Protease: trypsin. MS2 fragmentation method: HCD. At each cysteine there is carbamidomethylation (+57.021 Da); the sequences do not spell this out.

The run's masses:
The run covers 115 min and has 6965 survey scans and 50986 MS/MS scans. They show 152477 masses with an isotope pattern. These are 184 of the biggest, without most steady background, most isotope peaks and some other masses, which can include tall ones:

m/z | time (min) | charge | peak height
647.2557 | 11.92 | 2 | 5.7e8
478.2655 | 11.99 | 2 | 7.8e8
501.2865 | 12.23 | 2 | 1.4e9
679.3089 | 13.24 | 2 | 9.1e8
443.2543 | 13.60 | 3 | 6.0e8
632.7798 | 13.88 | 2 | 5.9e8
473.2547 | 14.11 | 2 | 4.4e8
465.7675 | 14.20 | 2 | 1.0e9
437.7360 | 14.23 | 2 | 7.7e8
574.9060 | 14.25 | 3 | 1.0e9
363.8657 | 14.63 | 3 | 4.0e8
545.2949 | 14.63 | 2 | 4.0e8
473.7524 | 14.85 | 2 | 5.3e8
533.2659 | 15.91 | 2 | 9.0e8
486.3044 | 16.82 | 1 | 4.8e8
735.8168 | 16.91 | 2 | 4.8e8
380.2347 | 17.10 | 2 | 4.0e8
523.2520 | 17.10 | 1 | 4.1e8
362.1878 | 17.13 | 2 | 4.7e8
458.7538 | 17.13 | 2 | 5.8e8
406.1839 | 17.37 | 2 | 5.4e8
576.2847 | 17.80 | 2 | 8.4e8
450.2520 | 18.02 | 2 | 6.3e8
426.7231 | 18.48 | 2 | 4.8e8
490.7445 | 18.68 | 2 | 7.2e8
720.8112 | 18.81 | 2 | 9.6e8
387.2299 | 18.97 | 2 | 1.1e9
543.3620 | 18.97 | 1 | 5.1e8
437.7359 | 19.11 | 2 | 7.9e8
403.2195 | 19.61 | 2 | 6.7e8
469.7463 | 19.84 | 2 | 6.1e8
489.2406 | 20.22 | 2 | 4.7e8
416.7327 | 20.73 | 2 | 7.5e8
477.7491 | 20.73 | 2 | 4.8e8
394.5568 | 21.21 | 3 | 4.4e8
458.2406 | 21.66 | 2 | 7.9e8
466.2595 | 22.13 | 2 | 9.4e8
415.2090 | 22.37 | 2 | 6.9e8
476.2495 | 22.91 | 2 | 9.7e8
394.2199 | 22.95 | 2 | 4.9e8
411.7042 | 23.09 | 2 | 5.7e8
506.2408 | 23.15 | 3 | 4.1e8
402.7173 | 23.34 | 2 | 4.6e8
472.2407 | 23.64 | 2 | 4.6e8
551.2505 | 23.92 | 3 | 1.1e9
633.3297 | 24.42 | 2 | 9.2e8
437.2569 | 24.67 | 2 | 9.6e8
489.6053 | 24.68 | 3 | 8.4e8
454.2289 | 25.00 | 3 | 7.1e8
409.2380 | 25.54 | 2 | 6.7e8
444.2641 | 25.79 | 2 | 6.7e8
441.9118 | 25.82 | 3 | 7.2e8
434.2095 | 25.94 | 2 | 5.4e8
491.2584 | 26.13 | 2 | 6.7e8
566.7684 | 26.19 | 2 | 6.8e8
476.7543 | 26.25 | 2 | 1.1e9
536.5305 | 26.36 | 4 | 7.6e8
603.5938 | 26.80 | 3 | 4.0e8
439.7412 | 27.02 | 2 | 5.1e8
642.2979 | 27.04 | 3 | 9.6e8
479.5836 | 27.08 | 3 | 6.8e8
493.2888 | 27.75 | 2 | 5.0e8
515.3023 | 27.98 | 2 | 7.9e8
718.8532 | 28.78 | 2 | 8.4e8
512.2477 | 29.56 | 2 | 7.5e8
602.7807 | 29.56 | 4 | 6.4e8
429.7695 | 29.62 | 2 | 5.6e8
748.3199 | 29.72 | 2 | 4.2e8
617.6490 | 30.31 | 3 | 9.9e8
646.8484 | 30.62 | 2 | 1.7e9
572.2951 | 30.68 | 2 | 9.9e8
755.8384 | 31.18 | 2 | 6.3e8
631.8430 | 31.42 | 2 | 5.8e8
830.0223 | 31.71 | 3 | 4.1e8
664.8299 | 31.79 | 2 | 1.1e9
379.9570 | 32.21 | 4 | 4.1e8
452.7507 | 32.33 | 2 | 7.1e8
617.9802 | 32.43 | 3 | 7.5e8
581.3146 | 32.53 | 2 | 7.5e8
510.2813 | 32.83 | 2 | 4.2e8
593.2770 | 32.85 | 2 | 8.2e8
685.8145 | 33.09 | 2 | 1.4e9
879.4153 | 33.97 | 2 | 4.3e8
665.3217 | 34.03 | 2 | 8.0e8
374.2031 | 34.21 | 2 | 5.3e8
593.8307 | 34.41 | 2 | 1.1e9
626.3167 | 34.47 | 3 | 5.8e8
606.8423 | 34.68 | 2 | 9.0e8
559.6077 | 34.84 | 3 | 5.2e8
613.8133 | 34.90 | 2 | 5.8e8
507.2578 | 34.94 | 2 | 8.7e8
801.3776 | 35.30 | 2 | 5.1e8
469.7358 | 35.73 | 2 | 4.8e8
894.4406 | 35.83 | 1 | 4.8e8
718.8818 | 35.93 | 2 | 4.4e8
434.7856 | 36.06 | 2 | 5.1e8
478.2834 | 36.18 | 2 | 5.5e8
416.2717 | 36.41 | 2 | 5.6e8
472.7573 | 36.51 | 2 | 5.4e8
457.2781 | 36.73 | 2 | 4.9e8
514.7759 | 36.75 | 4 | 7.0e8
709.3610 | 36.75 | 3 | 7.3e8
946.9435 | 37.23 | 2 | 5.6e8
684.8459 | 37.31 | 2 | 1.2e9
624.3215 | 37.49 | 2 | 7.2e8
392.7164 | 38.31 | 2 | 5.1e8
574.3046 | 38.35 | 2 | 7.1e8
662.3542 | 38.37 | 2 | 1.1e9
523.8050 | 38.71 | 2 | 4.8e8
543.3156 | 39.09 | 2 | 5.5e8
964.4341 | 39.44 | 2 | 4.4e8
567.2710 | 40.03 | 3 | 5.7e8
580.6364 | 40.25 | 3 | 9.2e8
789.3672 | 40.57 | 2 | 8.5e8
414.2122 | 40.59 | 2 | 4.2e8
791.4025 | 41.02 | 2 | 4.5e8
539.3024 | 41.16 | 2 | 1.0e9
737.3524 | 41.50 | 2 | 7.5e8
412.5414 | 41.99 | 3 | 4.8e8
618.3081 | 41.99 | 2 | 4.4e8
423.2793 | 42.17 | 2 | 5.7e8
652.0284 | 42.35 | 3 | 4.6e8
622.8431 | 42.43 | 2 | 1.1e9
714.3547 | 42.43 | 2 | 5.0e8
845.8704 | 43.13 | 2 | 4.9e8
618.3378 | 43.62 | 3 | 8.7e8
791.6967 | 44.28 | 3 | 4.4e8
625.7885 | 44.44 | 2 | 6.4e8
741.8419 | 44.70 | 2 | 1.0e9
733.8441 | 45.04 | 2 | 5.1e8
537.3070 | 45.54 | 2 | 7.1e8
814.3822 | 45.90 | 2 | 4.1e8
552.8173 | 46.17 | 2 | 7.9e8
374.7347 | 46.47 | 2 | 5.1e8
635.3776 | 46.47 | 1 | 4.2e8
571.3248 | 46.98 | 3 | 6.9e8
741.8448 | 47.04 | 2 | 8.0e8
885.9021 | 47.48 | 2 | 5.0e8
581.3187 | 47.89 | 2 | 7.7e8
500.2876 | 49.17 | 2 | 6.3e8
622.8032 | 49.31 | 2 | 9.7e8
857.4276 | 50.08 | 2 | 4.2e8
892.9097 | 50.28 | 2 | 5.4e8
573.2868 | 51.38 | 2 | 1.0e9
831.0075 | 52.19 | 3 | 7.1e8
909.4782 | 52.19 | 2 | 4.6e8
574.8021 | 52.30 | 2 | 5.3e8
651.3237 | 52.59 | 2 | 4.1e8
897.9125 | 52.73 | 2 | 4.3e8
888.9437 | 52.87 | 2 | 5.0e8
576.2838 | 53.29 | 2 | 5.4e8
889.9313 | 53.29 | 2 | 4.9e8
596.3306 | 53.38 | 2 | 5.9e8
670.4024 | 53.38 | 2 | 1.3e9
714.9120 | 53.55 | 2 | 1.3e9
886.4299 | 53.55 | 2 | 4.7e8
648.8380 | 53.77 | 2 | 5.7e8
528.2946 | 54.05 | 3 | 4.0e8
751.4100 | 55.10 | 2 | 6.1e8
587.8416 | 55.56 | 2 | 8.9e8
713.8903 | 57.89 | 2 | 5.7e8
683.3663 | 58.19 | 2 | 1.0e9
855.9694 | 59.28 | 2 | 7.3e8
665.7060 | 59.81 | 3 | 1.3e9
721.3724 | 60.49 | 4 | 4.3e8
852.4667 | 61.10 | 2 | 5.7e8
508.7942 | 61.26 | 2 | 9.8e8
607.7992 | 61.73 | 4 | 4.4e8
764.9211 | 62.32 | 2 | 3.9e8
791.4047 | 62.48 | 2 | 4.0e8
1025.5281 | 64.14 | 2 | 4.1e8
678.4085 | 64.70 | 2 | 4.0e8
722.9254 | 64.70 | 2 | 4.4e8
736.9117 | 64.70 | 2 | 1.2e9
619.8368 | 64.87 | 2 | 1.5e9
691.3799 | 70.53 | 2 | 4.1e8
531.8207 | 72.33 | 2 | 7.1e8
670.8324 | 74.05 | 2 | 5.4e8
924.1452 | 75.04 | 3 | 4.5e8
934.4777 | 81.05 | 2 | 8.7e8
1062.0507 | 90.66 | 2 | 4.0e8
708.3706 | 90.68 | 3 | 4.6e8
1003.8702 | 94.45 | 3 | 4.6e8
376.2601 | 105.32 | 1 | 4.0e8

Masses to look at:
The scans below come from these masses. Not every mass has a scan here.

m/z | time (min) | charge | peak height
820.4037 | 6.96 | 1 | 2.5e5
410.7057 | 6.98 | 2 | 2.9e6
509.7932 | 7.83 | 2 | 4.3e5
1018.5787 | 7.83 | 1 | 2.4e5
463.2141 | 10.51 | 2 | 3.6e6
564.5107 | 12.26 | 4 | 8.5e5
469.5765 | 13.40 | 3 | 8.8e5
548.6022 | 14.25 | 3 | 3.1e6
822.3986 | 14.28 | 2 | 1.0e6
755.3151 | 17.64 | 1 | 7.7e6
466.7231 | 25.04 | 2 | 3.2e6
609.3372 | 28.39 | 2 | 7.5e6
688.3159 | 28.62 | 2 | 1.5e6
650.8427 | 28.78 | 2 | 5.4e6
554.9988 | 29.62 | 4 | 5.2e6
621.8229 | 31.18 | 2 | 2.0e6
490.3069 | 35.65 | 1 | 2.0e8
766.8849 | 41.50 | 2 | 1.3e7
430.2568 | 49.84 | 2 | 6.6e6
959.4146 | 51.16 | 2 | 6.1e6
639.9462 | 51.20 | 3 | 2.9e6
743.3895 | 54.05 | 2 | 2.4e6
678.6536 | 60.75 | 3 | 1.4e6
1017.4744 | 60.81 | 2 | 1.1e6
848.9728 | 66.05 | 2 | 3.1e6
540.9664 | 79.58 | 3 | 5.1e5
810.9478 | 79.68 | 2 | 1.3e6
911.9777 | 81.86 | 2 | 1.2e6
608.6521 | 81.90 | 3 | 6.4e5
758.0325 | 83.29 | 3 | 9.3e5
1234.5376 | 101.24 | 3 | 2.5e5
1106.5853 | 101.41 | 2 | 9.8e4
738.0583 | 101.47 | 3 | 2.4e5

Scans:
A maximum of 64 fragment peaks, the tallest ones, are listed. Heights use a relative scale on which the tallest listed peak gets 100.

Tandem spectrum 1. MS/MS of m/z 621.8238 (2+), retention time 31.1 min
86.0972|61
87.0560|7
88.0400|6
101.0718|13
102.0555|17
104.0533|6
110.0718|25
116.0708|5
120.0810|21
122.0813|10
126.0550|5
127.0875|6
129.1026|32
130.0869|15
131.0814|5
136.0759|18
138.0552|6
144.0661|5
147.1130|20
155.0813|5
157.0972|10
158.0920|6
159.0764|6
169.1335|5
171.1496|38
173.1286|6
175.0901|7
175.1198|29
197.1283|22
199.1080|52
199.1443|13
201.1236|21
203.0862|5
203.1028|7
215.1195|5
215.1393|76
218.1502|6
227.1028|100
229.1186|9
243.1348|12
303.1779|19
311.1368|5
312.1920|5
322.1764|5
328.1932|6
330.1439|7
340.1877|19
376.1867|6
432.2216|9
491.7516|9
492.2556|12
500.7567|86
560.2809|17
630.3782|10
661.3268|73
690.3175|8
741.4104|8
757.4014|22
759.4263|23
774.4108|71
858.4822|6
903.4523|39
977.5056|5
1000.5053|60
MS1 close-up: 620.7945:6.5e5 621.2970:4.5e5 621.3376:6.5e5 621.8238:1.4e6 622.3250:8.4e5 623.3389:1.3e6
First choice: ELPEITQEGAR
Confidence in the match: near certain, 99%
Identified fragments:
227.1028: internal-PE
500.7567: y9++
215.1393: a2+
661.3268: y6+
774.4108: y7+
86.0972: immonium L/I
1000.5053: y9+
199.1080: internal-PE-CO
903.4523: y8+
175.1198: y1+
303.1779: y3+
340.1877: b3+
102.0555: a1+
560.2809: y5+
101.0718: immonium Q
243.1348: b2+
491.7516: y9-H2O++
432.2216: y4+
158.0920: y1-NH3+
322.1764: b3-H2O+
312.1920: a3+

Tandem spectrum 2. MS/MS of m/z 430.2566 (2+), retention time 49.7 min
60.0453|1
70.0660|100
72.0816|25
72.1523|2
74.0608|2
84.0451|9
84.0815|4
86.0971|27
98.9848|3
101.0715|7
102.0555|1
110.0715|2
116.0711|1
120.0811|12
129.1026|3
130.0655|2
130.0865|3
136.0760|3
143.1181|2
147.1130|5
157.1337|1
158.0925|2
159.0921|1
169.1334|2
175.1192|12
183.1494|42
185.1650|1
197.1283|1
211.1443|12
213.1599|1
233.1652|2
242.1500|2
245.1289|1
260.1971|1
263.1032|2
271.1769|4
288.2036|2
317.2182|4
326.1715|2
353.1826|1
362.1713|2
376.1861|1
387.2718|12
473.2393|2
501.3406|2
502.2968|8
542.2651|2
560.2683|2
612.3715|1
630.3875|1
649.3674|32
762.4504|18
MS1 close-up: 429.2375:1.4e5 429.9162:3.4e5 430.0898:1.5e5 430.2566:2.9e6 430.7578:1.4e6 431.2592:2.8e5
First choice: PLFDVIR
Confidence in the match: very likely, 90%
Identified fragments:
70.0660: immonium P
183.1494: a2+
649.3674: y5+
86.0971: immonium L/I
72.0816: immonium V
762.4504: y6+
387.2718: y3+
211.1443: b2+
120.0811: immonium F
175.1192: y1+
502.2968: y4+
271.1769: y2-NH3+
362.1713: internal-FDV
473.2393: b4+
288.2036: y2+
263.1032: internal-FD
158.0925: y1-NH3+
185.1650: internal-VI-CO
376.1861: internal-LFD
213.1599: internal-VI

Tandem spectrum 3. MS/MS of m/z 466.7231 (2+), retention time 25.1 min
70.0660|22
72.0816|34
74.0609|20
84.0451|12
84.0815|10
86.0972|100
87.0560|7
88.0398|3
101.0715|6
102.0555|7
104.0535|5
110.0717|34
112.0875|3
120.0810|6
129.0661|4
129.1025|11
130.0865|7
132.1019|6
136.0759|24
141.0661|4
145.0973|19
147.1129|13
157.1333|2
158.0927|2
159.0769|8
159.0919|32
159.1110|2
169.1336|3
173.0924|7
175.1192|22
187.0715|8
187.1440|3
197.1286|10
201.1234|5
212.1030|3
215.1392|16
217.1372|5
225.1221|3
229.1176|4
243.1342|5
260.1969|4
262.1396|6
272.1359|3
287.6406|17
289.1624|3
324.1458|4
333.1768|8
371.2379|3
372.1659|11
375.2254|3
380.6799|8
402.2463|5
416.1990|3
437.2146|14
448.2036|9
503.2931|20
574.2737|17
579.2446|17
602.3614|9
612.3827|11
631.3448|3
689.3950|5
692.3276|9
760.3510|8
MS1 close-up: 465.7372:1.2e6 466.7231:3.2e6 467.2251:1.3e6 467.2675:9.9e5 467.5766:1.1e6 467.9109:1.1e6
First choice: TAWHFDR
Confidence in the match: near certain, 98%
Identified fragments:
110.0717: immonium H
159.0919: immonium W
175.1192: y1+
74.0609: a1+
145.0973: a2+
574.2737: y4+
287.6406: y4++
437.2146: y3+
372.1659: y5-NH3++
760.3510: y5+
380.6799: y5++
173.0924: b2+
120.0810: immonium F
416.1990: y6++
88.0398: immonium D
112.0875: immonium R-NH3
272.1359: y2-H2O+
158.0927: y1-NH3+

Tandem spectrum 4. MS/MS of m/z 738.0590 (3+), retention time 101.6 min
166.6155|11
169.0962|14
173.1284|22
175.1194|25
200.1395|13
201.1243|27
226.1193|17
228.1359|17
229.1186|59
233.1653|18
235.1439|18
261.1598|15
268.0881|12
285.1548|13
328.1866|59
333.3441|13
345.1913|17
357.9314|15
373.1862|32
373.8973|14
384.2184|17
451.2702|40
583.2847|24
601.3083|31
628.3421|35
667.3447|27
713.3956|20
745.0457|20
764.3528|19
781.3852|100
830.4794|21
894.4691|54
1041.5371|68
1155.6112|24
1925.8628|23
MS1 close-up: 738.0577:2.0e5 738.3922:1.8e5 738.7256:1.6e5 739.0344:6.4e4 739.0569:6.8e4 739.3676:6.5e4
First choice: IDVMPAGFINIFLNTDYLR
Confidence in the match: very likely, 90%
Identified fragments:
781.3852: y6+
1041.5371: y8+
328.1866: b3+
229.1186: b2+
894.4691: y7+
451.2702: y3+
373.1862: internal-PAGF
667.3447: y5+
201.1243: a2+
175.1194: y1+
764.3528: y6-NH3+
233.1653: internal-FI-CO
228.1359: internal-IN
226.1193: internal-PAG
261.1598: internal-FI
169.0962: internal-PA
200.1395: internal-IN-CO

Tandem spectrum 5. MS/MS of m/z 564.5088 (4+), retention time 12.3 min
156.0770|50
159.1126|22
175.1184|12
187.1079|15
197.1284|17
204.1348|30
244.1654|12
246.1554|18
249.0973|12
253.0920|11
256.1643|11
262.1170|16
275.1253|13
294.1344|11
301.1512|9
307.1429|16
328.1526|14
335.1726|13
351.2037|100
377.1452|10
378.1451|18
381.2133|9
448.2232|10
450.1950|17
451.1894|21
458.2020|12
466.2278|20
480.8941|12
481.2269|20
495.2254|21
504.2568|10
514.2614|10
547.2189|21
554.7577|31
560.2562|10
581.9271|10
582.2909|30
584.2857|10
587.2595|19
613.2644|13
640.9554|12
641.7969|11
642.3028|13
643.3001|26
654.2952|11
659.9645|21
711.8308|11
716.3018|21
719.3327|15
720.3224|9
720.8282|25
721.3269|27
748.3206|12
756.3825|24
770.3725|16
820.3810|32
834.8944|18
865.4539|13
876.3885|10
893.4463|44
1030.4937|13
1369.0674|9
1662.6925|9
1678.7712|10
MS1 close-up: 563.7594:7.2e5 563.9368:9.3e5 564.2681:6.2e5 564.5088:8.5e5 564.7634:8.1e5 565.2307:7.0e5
First choice: LRDEELHHHDTGVEHDGMK
Confidence in the match: very likely, 90%
Identified fragments:
893.4463: b7+
721.3269: b12++ iso1
643.3001: b5+
720.8282: b12++
756.3825: b6+
659.9645: b17+++
716.3018: y6+
481.2269: b12+++ iso1
587.2595: y5+
834.8944: b14++
450.1950: y4+
770.3725: b13++
335.1726: y3+
1030.4937: b8+
642.3028: b10++ iso1
865.4539: a7+
613.2644: y11++
640.9554: b16+++
480.8941: b12+++
641.7969: b10++
711.8308: b12-H2O++
294.1344: y5++
560.2562: parent-NH3++++
584.2857: b9++
514.2614: b4+

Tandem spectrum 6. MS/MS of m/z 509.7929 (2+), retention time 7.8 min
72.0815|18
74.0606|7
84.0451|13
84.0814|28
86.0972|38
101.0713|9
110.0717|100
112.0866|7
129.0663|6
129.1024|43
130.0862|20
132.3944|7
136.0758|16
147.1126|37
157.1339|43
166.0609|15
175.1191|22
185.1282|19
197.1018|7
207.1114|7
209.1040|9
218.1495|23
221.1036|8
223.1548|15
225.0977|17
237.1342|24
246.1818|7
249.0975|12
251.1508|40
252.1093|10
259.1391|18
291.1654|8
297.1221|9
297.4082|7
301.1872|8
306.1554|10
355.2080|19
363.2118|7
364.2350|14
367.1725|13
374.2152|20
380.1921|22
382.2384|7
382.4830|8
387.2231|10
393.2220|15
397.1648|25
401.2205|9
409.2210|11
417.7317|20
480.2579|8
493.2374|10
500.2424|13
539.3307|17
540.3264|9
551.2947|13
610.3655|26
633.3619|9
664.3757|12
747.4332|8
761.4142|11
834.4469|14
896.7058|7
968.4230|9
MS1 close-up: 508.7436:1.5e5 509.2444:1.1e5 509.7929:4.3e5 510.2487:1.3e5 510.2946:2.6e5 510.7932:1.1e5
First choice: ALSHAAIHAK
Confidence in the match: near certain, 99%
Identified fragments:
110.0717: immonium H
157.1339: a2+
129.1024: y1-H2O+
251.1508: internal-IH
86.0972: immonium L/I
147.1126: y1+
84.0814: immonium K-NH3
610.3655: y6+
218.1495: y2+
130.0862: y1-NH3+
417.7317: y8++
374.2152: y7++
355.2080: y3+
185.1282: b2+
539.3307: y5+
225.0977: internal-SH
393.2220: internal-HAAI
223.1548: internal-IH-CO
367.1725: internal-SHAA
551.2947: b6+
664.3757: b7+
409.2210: b4+
401.2205: b8++
209.1040: internal-HA
480.2579: b5+
197.1018: internal-SH-CO

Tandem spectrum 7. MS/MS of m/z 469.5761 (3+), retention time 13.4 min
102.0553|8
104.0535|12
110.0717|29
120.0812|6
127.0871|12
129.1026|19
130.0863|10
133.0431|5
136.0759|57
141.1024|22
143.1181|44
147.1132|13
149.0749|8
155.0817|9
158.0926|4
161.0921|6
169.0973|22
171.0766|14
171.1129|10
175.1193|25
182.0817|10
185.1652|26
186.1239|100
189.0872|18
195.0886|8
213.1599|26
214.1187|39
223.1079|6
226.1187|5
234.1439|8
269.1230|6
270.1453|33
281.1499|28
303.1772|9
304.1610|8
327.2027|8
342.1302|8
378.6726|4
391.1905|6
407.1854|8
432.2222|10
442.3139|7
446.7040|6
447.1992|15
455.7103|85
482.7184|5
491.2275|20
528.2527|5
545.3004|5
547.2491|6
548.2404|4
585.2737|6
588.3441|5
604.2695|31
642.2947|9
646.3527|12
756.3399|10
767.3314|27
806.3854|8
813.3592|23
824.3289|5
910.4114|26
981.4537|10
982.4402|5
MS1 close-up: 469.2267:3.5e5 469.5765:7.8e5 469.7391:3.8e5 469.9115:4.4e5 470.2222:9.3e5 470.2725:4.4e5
First choice: NVIVAPGNGGHSER
Confidence in the match: near certain, 99%
Identified fragments:
186.1239: a2+
455.7103: y9++
143.1181: internal-VA-CO
214.1187: b2+
110.0717: immonium H
213.1599: internal-VI
910.4114: y9+
185.1652: internal-VI-CO
175.1193: y1+
813.3592: y8+
141.1024: internal-AP-CO
169.0973: internal-AP
491.2275: y10++
447.1992: y9-NH3++
127.0871: internal-PG-CO
171.1129: internal-VA
756.3399: y7+
981.4537: y10+
155.0817: internal-PG
642.2947: y6+
327.2027: b3+
304.1610: y2+
407.1854: y8++
195.0886: internal-GH
102.0553: immonium E
391.1905: y3+
446.7040: y9-H2O++
269.1230: internal-PGN
585.2737: y5+
482.7184: y10-NH3++
528.2527: y4+
226.1187: internal-APG
378.6726: y7++
158.0926: y1-NH3+

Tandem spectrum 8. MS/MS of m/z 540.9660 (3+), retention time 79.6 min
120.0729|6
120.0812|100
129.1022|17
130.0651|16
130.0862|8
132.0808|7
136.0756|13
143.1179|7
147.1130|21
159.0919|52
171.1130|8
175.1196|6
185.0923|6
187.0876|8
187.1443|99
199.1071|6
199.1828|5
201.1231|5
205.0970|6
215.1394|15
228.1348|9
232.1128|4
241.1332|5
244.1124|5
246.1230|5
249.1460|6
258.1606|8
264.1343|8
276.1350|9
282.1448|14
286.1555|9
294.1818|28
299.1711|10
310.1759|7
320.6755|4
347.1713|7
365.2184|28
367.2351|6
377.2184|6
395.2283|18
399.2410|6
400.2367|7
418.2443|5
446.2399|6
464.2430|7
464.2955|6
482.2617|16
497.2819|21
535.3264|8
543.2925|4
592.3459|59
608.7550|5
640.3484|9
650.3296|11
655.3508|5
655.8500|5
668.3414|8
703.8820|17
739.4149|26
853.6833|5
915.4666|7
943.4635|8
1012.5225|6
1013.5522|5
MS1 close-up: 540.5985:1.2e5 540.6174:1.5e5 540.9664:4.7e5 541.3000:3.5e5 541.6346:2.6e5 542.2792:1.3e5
First choice: TLPPSLSWFGAVAFK
Confidence in the match: near certain, 99%
Identified fragments:
120.0812: immonium F
187.1443: a2+
592.3459: y6+
159.0919: immonium W
294.1818: y2+
365.2184: y3+
739.4149: y7+
147.1130: y1+
395.2283: internal-LPPS
703.8820: y13++
129.1022: y1-H2O+
482.2617: internal-PPSLS
215.1394: b2+
282.1448: internal-PPS
299.1711: internal-GAVA
228.1348: internal-GAV
276.1350: internal-FGA
264.1343: internal-PPS-H2O
171.1130: internal-AV
668.3414: internal-PPSLSW
130.0862: y1-NH3+
535.3264: y5+
143.1179: internal-AV-CO
1012.5225: y9+
205.0970: internal-FG
185.0923: internal-PS
201.1231: internal-SL
655.8500: y12++ iso1
655.3508: y12++

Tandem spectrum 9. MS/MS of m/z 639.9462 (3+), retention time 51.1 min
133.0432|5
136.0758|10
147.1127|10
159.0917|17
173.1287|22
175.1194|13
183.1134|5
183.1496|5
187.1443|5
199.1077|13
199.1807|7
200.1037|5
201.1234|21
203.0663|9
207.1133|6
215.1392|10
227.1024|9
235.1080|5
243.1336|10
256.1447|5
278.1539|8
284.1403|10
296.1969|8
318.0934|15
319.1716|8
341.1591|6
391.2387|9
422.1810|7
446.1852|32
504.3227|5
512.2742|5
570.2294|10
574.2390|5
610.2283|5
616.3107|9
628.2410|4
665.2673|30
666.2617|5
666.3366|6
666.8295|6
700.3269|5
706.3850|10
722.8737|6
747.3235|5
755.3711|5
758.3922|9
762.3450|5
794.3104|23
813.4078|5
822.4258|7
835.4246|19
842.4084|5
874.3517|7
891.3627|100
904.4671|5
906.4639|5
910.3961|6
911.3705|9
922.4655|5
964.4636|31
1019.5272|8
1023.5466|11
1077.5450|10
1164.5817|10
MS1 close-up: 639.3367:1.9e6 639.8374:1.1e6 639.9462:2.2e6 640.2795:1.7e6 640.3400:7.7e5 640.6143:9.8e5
First choice: ETGNWGPWVPENECSR
Confidence in the match: very likely, 90%
Identified fragments:
891.3627: y7+
446.1852: y7++
665.2673: y5+
794.3104: y6+
159.0917: immonium W
175.1194: y1+
570.2294: b5-H2O+
911.3705: b8-NH3+
422.1810: y3+
341.1591: internal-WGP
133.0432: immonium C(cam)
628.2410: b6-NH3+

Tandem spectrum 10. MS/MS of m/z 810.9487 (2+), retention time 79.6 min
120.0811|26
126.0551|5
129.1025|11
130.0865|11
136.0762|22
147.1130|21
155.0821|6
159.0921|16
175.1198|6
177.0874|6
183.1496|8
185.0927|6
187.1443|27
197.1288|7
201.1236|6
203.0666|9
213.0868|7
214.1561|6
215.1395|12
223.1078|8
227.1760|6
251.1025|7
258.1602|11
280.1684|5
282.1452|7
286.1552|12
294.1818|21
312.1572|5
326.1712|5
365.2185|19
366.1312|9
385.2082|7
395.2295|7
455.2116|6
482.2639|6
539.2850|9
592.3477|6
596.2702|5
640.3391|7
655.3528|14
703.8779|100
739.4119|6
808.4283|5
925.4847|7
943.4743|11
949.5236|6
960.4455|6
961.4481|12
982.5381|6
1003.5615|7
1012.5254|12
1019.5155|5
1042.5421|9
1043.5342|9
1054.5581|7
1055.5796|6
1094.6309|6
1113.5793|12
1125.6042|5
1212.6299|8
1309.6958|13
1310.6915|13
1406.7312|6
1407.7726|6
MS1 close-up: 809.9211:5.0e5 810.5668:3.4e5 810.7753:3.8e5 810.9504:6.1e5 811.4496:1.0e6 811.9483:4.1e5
The same neutral mass as scan 8, at another charge and at about the same time. Recurring here: scan 8's y1+, y2+, y3+, y6+, y7+, y9+, y12++ and y13++.
First choice: TLPPSLSWFGAVAFK
Confidence in the match: near certain, 99%
Identified fragments:
703.8779: y13++
187.1443: a2+
120.0811: immonium F
294.1818: y2+
147.1130: y1+
365.2185: y3+
159.0921: immonium W
655.3528: y12++
1310.6915: y12+ iso1
1309.6958: y12+
1012.5254: y9+
215.1395: b2+
129.1025: y1-H2O+
130.0865: y1-NH3+
1212.6299: y11+
385.2082: internal-PSLS
925.4847: y8+
395.2295: internal-LPPS
197.1288: b2-H2O+
282.1452: internal-PPS
201.1236: internal-SL
739.4119: y7+
592.3477: y6+
185.0927: internal-PS
1406.7312: y13+
482.2639: internal-PPSLS
1125.6042: y10+

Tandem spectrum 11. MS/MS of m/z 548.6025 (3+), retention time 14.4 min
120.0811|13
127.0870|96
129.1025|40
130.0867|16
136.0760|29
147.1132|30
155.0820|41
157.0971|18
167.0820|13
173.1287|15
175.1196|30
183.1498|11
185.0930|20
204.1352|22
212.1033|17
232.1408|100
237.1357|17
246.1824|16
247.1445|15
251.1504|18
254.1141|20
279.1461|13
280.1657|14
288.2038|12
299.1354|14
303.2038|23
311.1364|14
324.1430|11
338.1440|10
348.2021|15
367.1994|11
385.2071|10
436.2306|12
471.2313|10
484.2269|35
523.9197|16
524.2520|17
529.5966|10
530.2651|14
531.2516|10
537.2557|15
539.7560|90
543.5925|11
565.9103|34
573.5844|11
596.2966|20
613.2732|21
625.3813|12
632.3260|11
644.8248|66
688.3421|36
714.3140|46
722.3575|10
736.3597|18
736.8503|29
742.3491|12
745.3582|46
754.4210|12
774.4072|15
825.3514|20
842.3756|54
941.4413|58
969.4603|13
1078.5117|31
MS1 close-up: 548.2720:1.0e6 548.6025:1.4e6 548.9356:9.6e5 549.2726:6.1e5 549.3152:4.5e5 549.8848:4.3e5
First choice: GPNSPIHVQTEHDGR
Confidence in the match: near certain, 99%
Identified fragments:
232.1408: y2+
127.0870: a2+
539.7560: y9++
644.8248: y11++
941.4413: y8+
842.3756: y7+
714.3140: y6+
745.3582: y13++
155.0820: b2+
688.3421: y12++
484.2269: y4+
1078.5117: y9+
175.1196: y1+
736.8503: y13-NH3++
613.2732: y5+
596.2966: y10++
185.0930: internal-SP
825.3514: y7-NH3+
157.0971: internal-SP-CO
251.1504: internal-IH
736.3597: y13-H2O++
237.1357: internal-HV
212.1033: internal-PN
348.2021: internal-PIH
299.1354: internal-PNS
167.0820: internal-SP-H2O
529.5966: y14+++
338.1440: b4-H2O+
471.2313: y8++

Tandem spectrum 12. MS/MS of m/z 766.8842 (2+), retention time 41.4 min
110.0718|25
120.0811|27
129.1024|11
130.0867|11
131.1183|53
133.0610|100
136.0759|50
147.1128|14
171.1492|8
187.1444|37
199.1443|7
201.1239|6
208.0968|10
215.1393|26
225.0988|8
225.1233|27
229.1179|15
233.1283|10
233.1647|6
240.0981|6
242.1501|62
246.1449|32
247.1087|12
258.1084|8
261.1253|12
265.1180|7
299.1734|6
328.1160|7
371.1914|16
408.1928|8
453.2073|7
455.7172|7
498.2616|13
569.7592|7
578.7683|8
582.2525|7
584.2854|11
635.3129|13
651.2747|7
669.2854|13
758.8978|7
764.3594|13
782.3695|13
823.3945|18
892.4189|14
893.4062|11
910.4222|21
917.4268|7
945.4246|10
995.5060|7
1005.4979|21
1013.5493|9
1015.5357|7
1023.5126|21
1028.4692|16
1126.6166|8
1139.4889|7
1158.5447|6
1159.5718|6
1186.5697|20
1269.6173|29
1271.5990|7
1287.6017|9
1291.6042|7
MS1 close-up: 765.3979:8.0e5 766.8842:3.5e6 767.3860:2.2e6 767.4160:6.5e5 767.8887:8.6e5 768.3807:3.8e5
First choice: LQESEVHSIYTLN
Confidence in the match: near certain, 99%
Identified fragments:
133.0610: y1+
242.1501: b2+
136.0759: immonium Y
187.1444: internal-TL-CO
246.1449: y2+
1269.6173: b11-H2O+
225.1233: b2-NH3+
215.1393: internal-TL
110.0718: immonium H
910.4222: b8+
1023.5126: b9+
1005.4979: b9-H2O+
1186.5697: b10+
823.3945: b7+
371.1914: b3+
229.1179: y2-NH3+
892.4189: b8-H2O+
635.3129: b11-H2O++
247.1087: internal-YT-H2O
893.4062: b8-NH3+
225.0988: internal-HS
258.1084: internal-QE
455.7172: b8++
265.1180: internal-YT
1291.6042: y11+
453.2073: internal-SEVH
201.1239: internal-SI
240.0981: internal-QE-H2O

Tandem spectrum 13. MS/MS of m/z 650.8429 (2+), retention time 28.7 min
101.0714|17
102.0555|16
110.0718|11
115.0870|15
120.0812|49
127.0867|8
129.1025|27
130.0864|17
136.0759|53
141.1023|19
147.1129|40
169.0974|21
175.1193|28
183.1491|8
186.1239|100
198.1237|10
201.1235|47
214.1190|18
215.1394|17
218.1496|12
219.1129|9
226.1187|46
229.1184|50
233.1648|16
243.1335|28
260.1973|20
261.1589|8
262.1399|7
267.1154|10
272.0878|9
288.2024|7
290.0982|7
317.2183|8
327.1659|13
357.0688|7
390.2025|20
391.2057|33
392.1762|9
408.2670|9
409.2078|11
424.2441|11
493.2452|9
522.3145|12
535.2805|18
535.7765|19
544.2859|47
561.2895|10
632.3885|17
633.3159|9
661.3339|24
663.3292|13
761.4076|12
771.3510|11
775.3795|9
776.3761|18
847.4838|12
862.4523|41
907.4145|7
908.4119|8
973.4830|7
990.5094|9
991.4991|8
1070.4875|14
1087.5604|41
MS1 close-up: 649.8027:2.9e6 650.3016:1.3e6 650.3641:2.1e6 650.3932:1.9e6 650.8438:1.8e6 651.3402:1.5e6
First choice: NVPQTSIEDVAK
Confidence in the match: near certain, 99%
Identified fragments:
186.1239: a2+
201.1235: y2-NH3+
544.2859: y10++
862.4523: y8+
1087.5604: y10+
147.1129: y1+
129.1025: y1-H2O+
535.7765: y10-NH3++
214.1190: b2+
535.2805: y10-H2O++
130.0864: y1-NH3+
101.0714: immonium Q
102.0555: immonium E
327.1659: internal-PQT
761.4076: y7+
218.1496: y2+
561.2895: y5+
990.5094: y9+
317.2183: y3+
973.4830: y9-NH3+

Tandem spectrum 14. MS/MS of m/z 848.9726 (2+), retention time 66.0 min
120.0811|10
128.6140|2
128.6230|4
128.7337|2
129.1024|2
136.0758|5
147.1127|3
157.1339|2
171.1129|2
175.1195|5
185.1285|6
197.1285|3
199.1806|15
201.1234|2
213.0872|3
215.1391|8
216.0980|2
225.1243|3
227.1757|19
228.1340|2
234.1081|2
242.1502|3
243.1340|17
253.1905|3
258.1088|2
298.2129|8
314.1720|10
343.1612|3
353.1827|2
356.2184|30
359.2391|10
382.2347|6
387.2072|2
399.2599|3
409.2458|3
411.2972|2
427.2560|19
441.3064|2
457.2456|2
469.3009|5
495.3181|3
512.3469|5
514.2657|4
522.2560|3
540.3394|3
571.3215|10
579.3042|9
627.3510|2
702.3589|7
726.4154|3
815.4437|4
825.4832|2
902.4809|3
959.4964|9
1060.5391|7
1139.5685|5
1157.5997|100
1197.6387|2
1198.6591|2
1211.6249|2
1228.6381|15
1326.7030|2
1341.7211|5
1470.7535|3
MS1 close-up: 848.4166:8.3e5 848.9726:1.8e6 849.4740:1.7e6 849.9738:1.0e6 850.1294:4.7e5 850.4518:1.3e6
First choice: LLELAPTGSIMPDALR
Confidence in the match: near certain, 99%
Identified fragments:
1157.5997: y11+
356.2184: b3+
427.2560: internal-LELA
227.1757: b2+
243.1340: internal-LE
199.1806: a2+
1228.6381: y12+
359.2391: y3+
314.1720: internal-ELA
571.3215: y5+
579.3042: y11++
959.4964: y9+
215.1391: internal-LE-CO
1060.5391: y10+
702.3589: y6+
185.1285: internal-LA
512.3469: a5+
469.3009: b4+
175.1195: y1+
1341.7211: y13+
815.4437: y7+
213.0872: internal-PD
1470.7535: y14+
343.1612: internal-PTGS
902.4809: y8+
540.3394: b5+
225.1243: internal-LE-H2O
157.1339: internal-LA-CO
441.3064: a4+
201.1234: internal-SI
457.2456: y4-NH3+
1211.6249: y12-NH3+

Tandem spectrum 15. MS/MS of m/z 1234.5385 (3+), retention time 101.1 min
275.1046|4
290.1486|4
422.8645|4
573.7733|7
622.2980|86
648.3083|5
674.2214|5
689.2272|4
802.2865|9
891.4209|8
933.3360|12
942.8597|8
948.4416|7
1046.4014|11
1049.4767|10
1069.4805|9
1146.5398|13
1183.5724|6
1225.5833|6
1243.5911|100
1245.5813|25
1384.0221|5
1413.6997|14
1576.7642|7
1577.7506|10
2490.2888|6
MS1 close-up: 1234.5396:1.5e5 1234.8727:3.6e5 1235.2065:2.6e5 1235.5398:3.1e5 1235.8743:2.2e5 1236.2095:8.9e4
First choice: DAGDDEAQMIDETFCNALEYGLPPTGGWGMGIDR
Confidence in the match: very likely, 90%
Identified fragments:
1243.5911: y12+
622.2980: y12++
1413.6997: y14+
1146.5398: y11+
933.3360: b9+
1046.4014: b10+
1049.4767: y10+
802.2865: b8+
891.4209: y8+
948.4416: y9+
1576.7642: y15+
573.7733: y11++
1225.5833: y12-H2O+
648.3083: y6+
674.2214: b7+
290.1486: y2+

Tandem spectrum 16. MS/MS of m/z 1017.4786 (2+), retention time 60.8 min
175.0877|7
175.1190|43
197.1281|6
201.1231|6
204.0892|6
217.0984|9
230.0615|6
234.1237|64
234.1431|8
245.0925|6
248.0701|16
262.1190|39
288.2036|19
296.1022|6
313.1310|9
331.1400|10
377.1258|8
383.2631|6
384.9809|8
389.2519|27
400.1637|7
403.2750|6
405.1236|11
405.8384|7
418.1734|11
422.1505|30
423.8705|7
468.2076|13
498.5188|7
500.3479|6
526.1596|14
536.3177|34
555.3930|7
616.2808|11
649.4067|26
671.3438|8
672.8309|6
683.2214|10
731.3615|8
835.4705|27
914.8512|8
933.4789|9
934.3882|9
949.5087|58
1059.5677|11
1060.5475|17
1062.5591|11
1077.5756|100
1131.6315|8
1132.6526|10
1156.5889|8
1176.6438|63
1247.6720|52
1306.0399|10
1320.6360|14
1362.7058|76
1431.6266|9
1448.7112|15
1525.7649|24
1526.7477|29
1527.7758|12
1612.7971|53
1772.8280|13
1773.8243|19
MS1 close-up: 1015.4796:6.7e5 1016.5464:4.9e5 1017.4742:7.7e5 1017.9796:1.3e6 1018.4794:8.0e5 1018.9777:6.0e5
First choice: NFCSYDAVQNGEIFTIR
Confidence in the match: near certain, 99%
Identified fragments:
1077.5756: y9+
1362.7058: y12+
234.1237: a2+
1176.6438: y10+
949.5087: y8+
1612.7971: y14+
1247.6720: y11+
175.1190: y1+
262.1190: b2+
536.3177: y4+
422.1505: b3+
835.4705: y7+
389.2519: y3+
649.4067: y5+
1525.7649: y13+
1773.8243: y15+ iso1
288.2036: y2+
1060.5475: y9-NH3+
248.0701: internal-CS
526.1596: internal-CSYD
1772.8280: y15+
1059.5677: y9-H2O+
405.1236: b3-NH3+
245.0925: b2-NH3+
230.0615: internal-CS-H2O

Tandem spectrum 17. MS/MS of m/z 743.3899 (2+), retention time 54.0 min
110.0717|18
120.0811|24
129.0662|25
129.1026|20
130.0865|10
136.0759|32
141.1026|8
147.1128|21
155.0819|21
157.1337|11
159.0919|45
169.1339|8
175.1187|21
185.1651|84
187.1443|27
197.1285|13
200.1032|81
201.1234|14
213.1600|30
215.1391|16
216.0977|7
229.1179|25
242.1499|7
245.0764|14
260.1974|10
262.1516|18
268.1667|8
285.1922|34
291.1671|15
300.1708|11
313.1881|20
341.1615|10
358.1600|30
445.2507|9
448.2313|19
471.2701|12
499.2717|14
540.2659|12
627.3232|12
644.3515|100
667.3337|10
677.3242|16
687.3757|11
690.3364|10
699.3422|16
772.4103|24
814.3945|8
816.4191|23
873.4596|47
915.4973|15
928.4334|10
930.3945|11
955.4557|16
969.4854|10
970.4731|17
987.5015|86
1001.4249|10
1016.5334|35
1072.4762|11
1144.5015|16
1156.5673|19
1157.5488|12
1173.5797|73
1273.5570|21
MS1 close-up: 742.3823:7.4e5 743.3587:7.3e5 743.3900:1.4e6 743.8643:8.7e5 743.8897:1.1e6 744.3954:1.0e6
First choice: AGALWNTQPVWSR
Confidence in the match: very likely, 90%
Identified fragments:
644.3515: y5+
987.5015: y8+
200.1032: b3+
1173.5797: y9+
873.4596: y7+
159.0919: immonium W
285.1922: a4+
129.0662: b2+
772.4103: y6+
175.1187: y1+
313.1881: b4+
448.2313: y3+
262.1516: y2+
970.4731: y8-NH3+
499.2717: b5+
197.1285: internal-PV
627.3232: y5-NH3+
471.2701: a5+
300.1708: internal-LW
969.4854: y8-H2O+
169.1339: internal-PV-CO
242.1499: internal-GAL
216.0977: internal-NT

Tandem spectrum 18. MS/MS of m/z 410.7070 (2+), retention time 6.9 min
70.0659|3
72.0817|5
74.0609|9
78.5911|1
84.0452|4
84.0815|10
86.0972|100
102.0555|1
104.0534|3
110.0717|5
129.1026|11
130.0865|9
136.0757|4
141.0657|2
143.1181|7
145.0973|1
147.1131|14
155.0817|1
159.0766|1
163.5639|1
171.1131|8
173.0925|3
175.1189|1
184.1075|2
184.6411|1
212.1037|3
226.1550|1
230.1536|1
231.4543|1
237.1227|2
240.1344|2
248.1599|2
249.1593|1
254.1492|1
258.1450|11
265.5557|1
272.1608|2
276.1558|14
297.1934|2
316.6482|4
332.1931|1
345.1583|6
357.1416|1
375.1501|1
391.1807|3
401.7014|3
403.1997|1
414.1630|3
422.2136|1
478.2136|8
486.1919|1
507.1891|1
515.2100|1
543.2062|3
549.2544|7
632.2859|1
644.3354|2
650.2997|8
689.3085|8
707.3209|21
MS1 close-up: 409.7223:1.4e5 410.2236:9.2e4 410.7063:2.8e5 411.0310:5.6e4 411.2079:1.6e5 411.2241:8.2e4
First choice: LGTASDEK
Confidence in the match: near certain, 99%
Identified fragments:
86.0972: immonium L/I
707.3209: y7+
276.1558: y2+
147.1131: y1+
258.1450: y2-H2O+
129.1026: y1-H2O+
84.0815: immonium K-NH3
74.0609: immonium T
130.0865: y1-NH3+
650.2997: y6+
689.3085: y7-H2O+
478.2136: y4+
171.1131: b2+
549.2544: y5+
143.1181: a2+
345.1583: y7-H2O++
84.0452: immonium E-H2O
316.6482: y6-H2O++
391.1807: y3+
401.7014: parent-H2O++
173.0925: internal-TA
141.0657: internal-GT-H2O
272.1608: b3+
102.0555: immonium E
632.2859: y6-H2O+
254.1492: b3-H2O+
375.1501: internal-TASD
159.0766: internal-GT
145.0973: internal-TA-CO
155.0817: internal-TA-H2O

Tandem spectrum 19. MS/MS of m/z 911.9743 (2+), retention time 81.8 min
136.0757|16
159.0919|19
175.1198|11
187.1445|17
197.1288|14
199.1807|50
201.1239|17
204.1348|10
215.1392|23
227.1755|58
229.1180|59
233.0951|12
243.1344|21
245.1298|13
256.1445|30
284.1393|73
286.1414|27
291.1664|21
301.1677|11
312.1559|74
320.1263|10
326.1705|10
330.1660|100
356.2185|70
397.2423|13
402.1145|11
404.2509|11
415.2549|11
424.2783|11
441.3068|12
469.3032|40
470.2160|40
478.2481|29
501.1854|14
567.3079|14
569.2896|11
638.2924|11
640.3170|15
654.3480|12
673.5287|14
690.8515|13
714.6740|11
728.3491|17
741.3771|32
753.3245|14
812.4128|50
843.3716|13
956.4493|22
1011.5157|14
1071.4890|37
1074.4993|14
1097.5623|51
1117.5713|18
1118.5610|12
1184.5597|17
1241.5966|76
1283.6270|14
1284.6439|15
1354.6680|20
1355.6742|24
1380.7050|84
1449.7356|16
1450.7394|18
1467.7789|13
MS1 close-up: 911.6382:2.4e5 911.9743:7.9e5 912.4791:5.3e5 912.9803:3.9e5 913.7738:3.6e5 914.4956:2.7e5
First choice: LDTLPWWVASSYLSGK
Confidence in the match: near certain, 99%
Identified fragments:
330.1660: b3+
1380.7050: y12+
312.1559: b3-H2O+
229.1180: b2+
1097.5623: y10+
812.4128: y8+
470.2160: internal-PWW
741.3771: y7+
291.1664: y3+
159.0919: immonium W
201.1239: a2+
136.0757: immonium Y
567.3079: y5+
1283.6270: y11+
690.8515: y12++
654.3480: y6+
404.2509: y4+
569.2896: internal-PWWV
204.1348: y2+
Further peaks fit a co-eluting peptide: LLELLGIDIDSYTTEK (2+, m/z 911.99): b2+ 227.1755, b3+ 356.2185, b4+ 469.3032, y4+ 478.2481, y6+ 728.3491, y7+ 843.3716, y9+ 1071.4890, y11+ 1241.5966, y12+ 1354.6680

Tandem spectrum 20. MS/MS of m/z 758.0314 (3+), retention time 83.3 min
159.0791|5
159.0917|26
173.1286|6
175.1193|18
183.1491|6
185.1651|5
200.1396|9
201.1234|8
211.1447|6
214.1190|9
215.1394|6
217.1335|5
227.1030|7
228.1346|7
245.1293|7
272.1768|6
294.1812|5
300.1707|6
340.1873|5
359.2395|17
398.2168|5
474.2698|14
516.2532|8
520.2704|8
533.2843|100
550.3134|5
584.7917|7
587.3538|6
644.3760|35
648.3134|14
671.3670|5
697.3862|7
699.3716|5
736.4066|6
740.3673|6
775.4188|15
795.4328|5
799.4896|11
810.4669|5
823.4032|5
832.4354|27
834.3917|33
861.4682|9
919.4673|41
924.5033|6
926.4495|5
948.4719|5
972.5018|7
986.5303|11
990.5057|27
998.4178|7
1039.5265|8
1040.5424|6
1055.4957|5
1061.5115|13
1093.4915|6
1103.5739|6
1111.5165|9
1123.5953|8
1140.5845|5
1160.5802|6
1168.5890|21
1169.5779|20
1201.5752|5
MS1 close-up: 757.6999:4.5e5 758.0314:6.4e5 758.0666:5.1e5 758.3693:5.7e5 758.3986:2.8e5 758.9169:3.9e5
First choice: YGTFATGGADGIVNIWDPFNR picked at isotope +1
Confidence in the match: very likely, 90%
Identified fragments:
533.2843: y4+
834.3917: y6+
159.0917: immonium W
175.1193: y1+
648.3134: y5+
1061.5115: y8+
1111.5165: b12+
516.2532: y4-NH3+
998.4178: b11+
1093.4915: b12-H2O+
1160.5802: y9+

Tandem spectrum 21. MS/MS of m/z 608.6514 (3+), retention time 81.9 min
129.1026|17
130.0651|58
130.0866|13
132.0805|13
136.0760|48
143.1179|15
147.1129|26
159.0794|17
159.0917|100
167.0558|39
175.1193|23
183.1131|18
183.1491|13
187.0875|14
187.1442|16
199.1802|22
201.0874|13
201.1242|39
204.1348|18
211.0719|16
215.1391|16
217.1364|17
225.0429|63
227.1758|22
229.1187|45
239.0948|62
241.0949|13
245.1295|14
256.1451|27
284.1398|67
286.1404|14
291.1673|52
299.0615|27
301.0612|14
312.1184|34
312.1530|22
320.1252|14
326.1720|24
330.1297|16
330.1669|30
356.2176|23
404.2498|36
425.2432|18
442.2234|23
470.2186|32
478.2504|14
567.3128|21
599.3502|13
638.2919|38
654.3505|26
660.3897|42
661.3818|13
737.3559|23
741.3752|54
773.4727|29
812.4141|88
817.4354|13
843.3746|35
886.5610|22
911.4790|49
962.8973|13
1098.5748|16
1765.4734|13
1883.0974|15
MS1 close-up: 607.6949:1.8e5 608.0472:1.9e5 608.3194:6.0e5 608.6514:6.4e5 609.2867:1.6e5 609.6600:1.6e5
First choice: LDTLPWWVASSYLSGK picked at isotope +1
Confidence in the match: near certain, 99%
Identified fragments:
159.0917: immonium W
812.4141: y8+
741.3752: y7+
291.1673: y3+
911.4790: y9+
136.0760: immonium Y
229.1187: b2+
201.1242: a2+
404.2498: y4+
470.2186: internal-PWW
330.1669: b3+
654.3505: y6+
147.1129: y1+
312.1530: b3-H2O+
567.3128: y5+
425.2432: b4-H2O+
204.1348: y2+
129.1026: y1-H2O+
130.0866: y1-NH3+

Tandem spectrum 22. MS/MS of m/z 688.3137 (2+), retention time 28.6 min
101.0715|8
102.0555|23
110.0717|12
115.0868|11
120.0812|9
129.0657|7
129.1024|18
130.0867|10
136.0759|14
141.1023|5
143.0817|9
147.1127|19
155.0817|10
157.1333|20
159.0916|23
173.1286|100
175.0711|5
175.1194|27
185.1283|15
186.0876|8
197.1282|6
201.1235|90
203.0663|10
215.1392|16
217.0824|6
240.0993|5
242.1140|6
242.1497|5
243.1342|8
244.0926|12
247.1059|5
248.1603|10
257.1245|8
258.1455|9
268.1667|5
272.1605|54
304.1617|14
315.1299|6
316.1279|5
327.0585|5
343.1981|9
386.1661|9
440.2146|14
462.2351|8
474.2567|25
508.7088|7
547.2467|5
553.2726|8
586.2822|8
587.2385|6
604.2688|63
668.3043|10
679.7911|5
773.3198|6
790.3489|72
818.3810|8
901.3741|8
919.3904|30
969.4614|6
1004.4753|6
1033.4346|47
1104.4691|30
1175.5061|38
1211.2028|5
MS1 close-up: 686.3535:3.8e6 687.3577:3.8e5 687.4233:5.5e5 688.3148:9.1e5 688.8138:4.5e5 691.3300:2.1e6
First choice: SLAANEWGNEER
Confidence in the match: near certain, 99%
Identified fragments:
173.1286: a2+
201.1235: b2+
790.3489: y6+
604.2688: y5+
272.1605: b3+
1033.4346: y8+
1175.5061: y10+
1104.4691: y9+
919.3904: y7+
175.1194: y1+
159.0916: immonium W
102.0555: immonium E
157.1333: internal-LA-CO
185.1283: internal-LA
304.1617: y2+
440.2146: b5-NH3+
244.0926: internal-NE
115.0868: internal-AA-CO
386.1661: internal-AANE
143.0817: internal-AA
343.1981: b4+
257.1245: internal-AAN
586.2822: b6+
186.0876: internal-AN
901.3741: y7-H2O+
508.7088: y8-NH3++
315.1299: internal-ANE
587.2385: y5-NH3+
773.3198: y6-NH3+
547.2467: y4+
316.1279: internal-EW

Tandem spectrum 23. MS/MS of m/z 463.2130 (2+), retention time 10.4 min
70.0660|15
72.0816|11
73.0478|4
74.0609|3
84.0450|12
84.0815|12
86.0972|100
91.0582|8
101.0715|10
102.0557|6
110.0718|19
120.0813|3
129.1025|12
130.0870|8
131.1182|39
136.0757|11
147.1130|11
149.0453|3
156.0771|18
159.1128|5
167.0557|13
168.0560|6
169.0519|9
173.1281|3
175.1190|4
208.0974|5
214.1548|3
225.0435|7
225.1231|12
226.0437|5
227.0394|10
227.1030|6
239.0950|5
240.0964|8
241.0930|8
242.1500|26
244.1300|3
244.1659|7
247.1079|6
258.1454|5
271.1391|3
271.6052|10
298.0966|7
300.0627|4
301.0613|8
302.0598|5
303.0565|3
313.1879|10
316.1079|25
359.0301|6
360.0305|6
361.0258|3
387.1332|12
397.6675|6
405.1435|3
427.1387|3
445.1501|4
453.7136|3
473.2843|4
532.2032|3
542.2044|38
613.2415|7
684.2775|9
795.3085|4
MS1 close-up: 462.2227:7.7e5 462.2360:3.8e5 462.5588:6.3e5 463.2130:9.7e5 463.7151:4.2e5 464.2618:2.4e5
First choice: LQAAPECH
Confidence in the match: near certain, 99%
Identified fragments:
86.0972: immonium L/I
542.2044: y4+
242.1500: b2+
316.1079: y2+
110.0718: immonium H
156.0771: y1+
70.0660: immonium P
387.1332: internal-PEC
225.1231: b2-NH3+
84.0450: immonium E-H2O
271.6052: y4++
101.0715: immonium Q
313.1879: b3+
684.2775: y6+
613.2415: y5+
298.0966: y2-H2O+
227.1030: internal-PE
102.0557: immonium E
397.6675: y7-H2O++
445.1501: y3+
795.3085: y7-NH3+
271.1391: internal-QAA
214.1548: a2+
427.1387: y3-H2O+

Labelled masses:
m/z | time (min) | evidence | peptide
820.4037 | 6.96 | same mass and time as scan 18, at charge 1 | LGTASDEK
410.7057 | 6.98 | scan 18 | LGTASDEK
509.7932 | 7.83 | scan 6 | ALSHAAIHAK
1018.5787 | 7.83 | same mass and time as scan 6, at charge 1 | ALSHAAIHAK
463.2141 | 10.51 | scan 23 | LQAAPECH
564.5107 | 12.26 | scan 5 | LRDEELHHHDTGVEHDGMK
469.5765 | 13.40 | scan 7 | NVIVAPGNGGHSER
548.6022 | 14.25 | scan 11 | GPNSPIHVQTEHDGR
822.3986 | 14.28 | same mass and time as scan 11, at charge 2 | GPNSPIHVQTEHDGR
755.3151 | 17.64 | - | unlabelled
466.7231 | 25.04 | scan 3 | TAWHFDR
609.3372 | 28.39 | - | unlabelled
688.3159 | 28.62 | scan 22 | SLAANEWGNEER
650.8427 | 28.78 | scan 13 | NVPQTSIEDVAK
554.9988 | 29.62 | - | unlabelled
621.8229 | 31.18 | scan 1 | ELPEITQEGAR
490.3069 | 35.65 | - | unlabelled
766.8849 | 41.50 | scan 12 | LQESEVHSIYTLN
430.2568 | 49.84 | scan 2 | PLFDVIR
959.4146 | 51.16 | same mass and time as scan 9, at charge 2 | ETGNWGPWVPENECSR
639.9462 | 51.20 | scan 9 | ETGNWGPWVPENECSR
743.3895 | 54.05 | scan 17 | AGALWNTQPVWSR
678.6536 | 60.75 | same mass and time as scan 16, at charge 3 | NFCSYDAVQNGEIFTIR
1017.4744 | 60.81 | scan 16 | NFCSYDAVQNGEIFTIR
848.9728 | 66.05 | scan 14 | LLELAPTGSIMPDALR
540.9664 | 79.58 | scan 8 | TLPPSLSWFGAVAFK
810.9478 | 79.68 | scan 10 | TLPPSLSWFGAVAFK
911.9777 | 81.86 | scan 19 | LDTLPWWVASSYLSGK
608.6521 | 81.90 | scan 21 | LDTLPWWVASSYLSGK picked at isotope +1
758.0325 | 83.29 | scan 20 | YGTFATGGADGIVNIWDPFNR picked at isotope +1
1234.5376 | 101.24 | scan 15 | DAGDDEAQMIDETFCNALEYGLPPTGGWGMGIDR
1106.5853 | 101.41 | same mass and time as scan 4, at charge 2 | IDVMPAGFINIFLNTDYLR
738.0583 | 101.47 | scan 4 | IDVMPAGFINIFLNTDYLR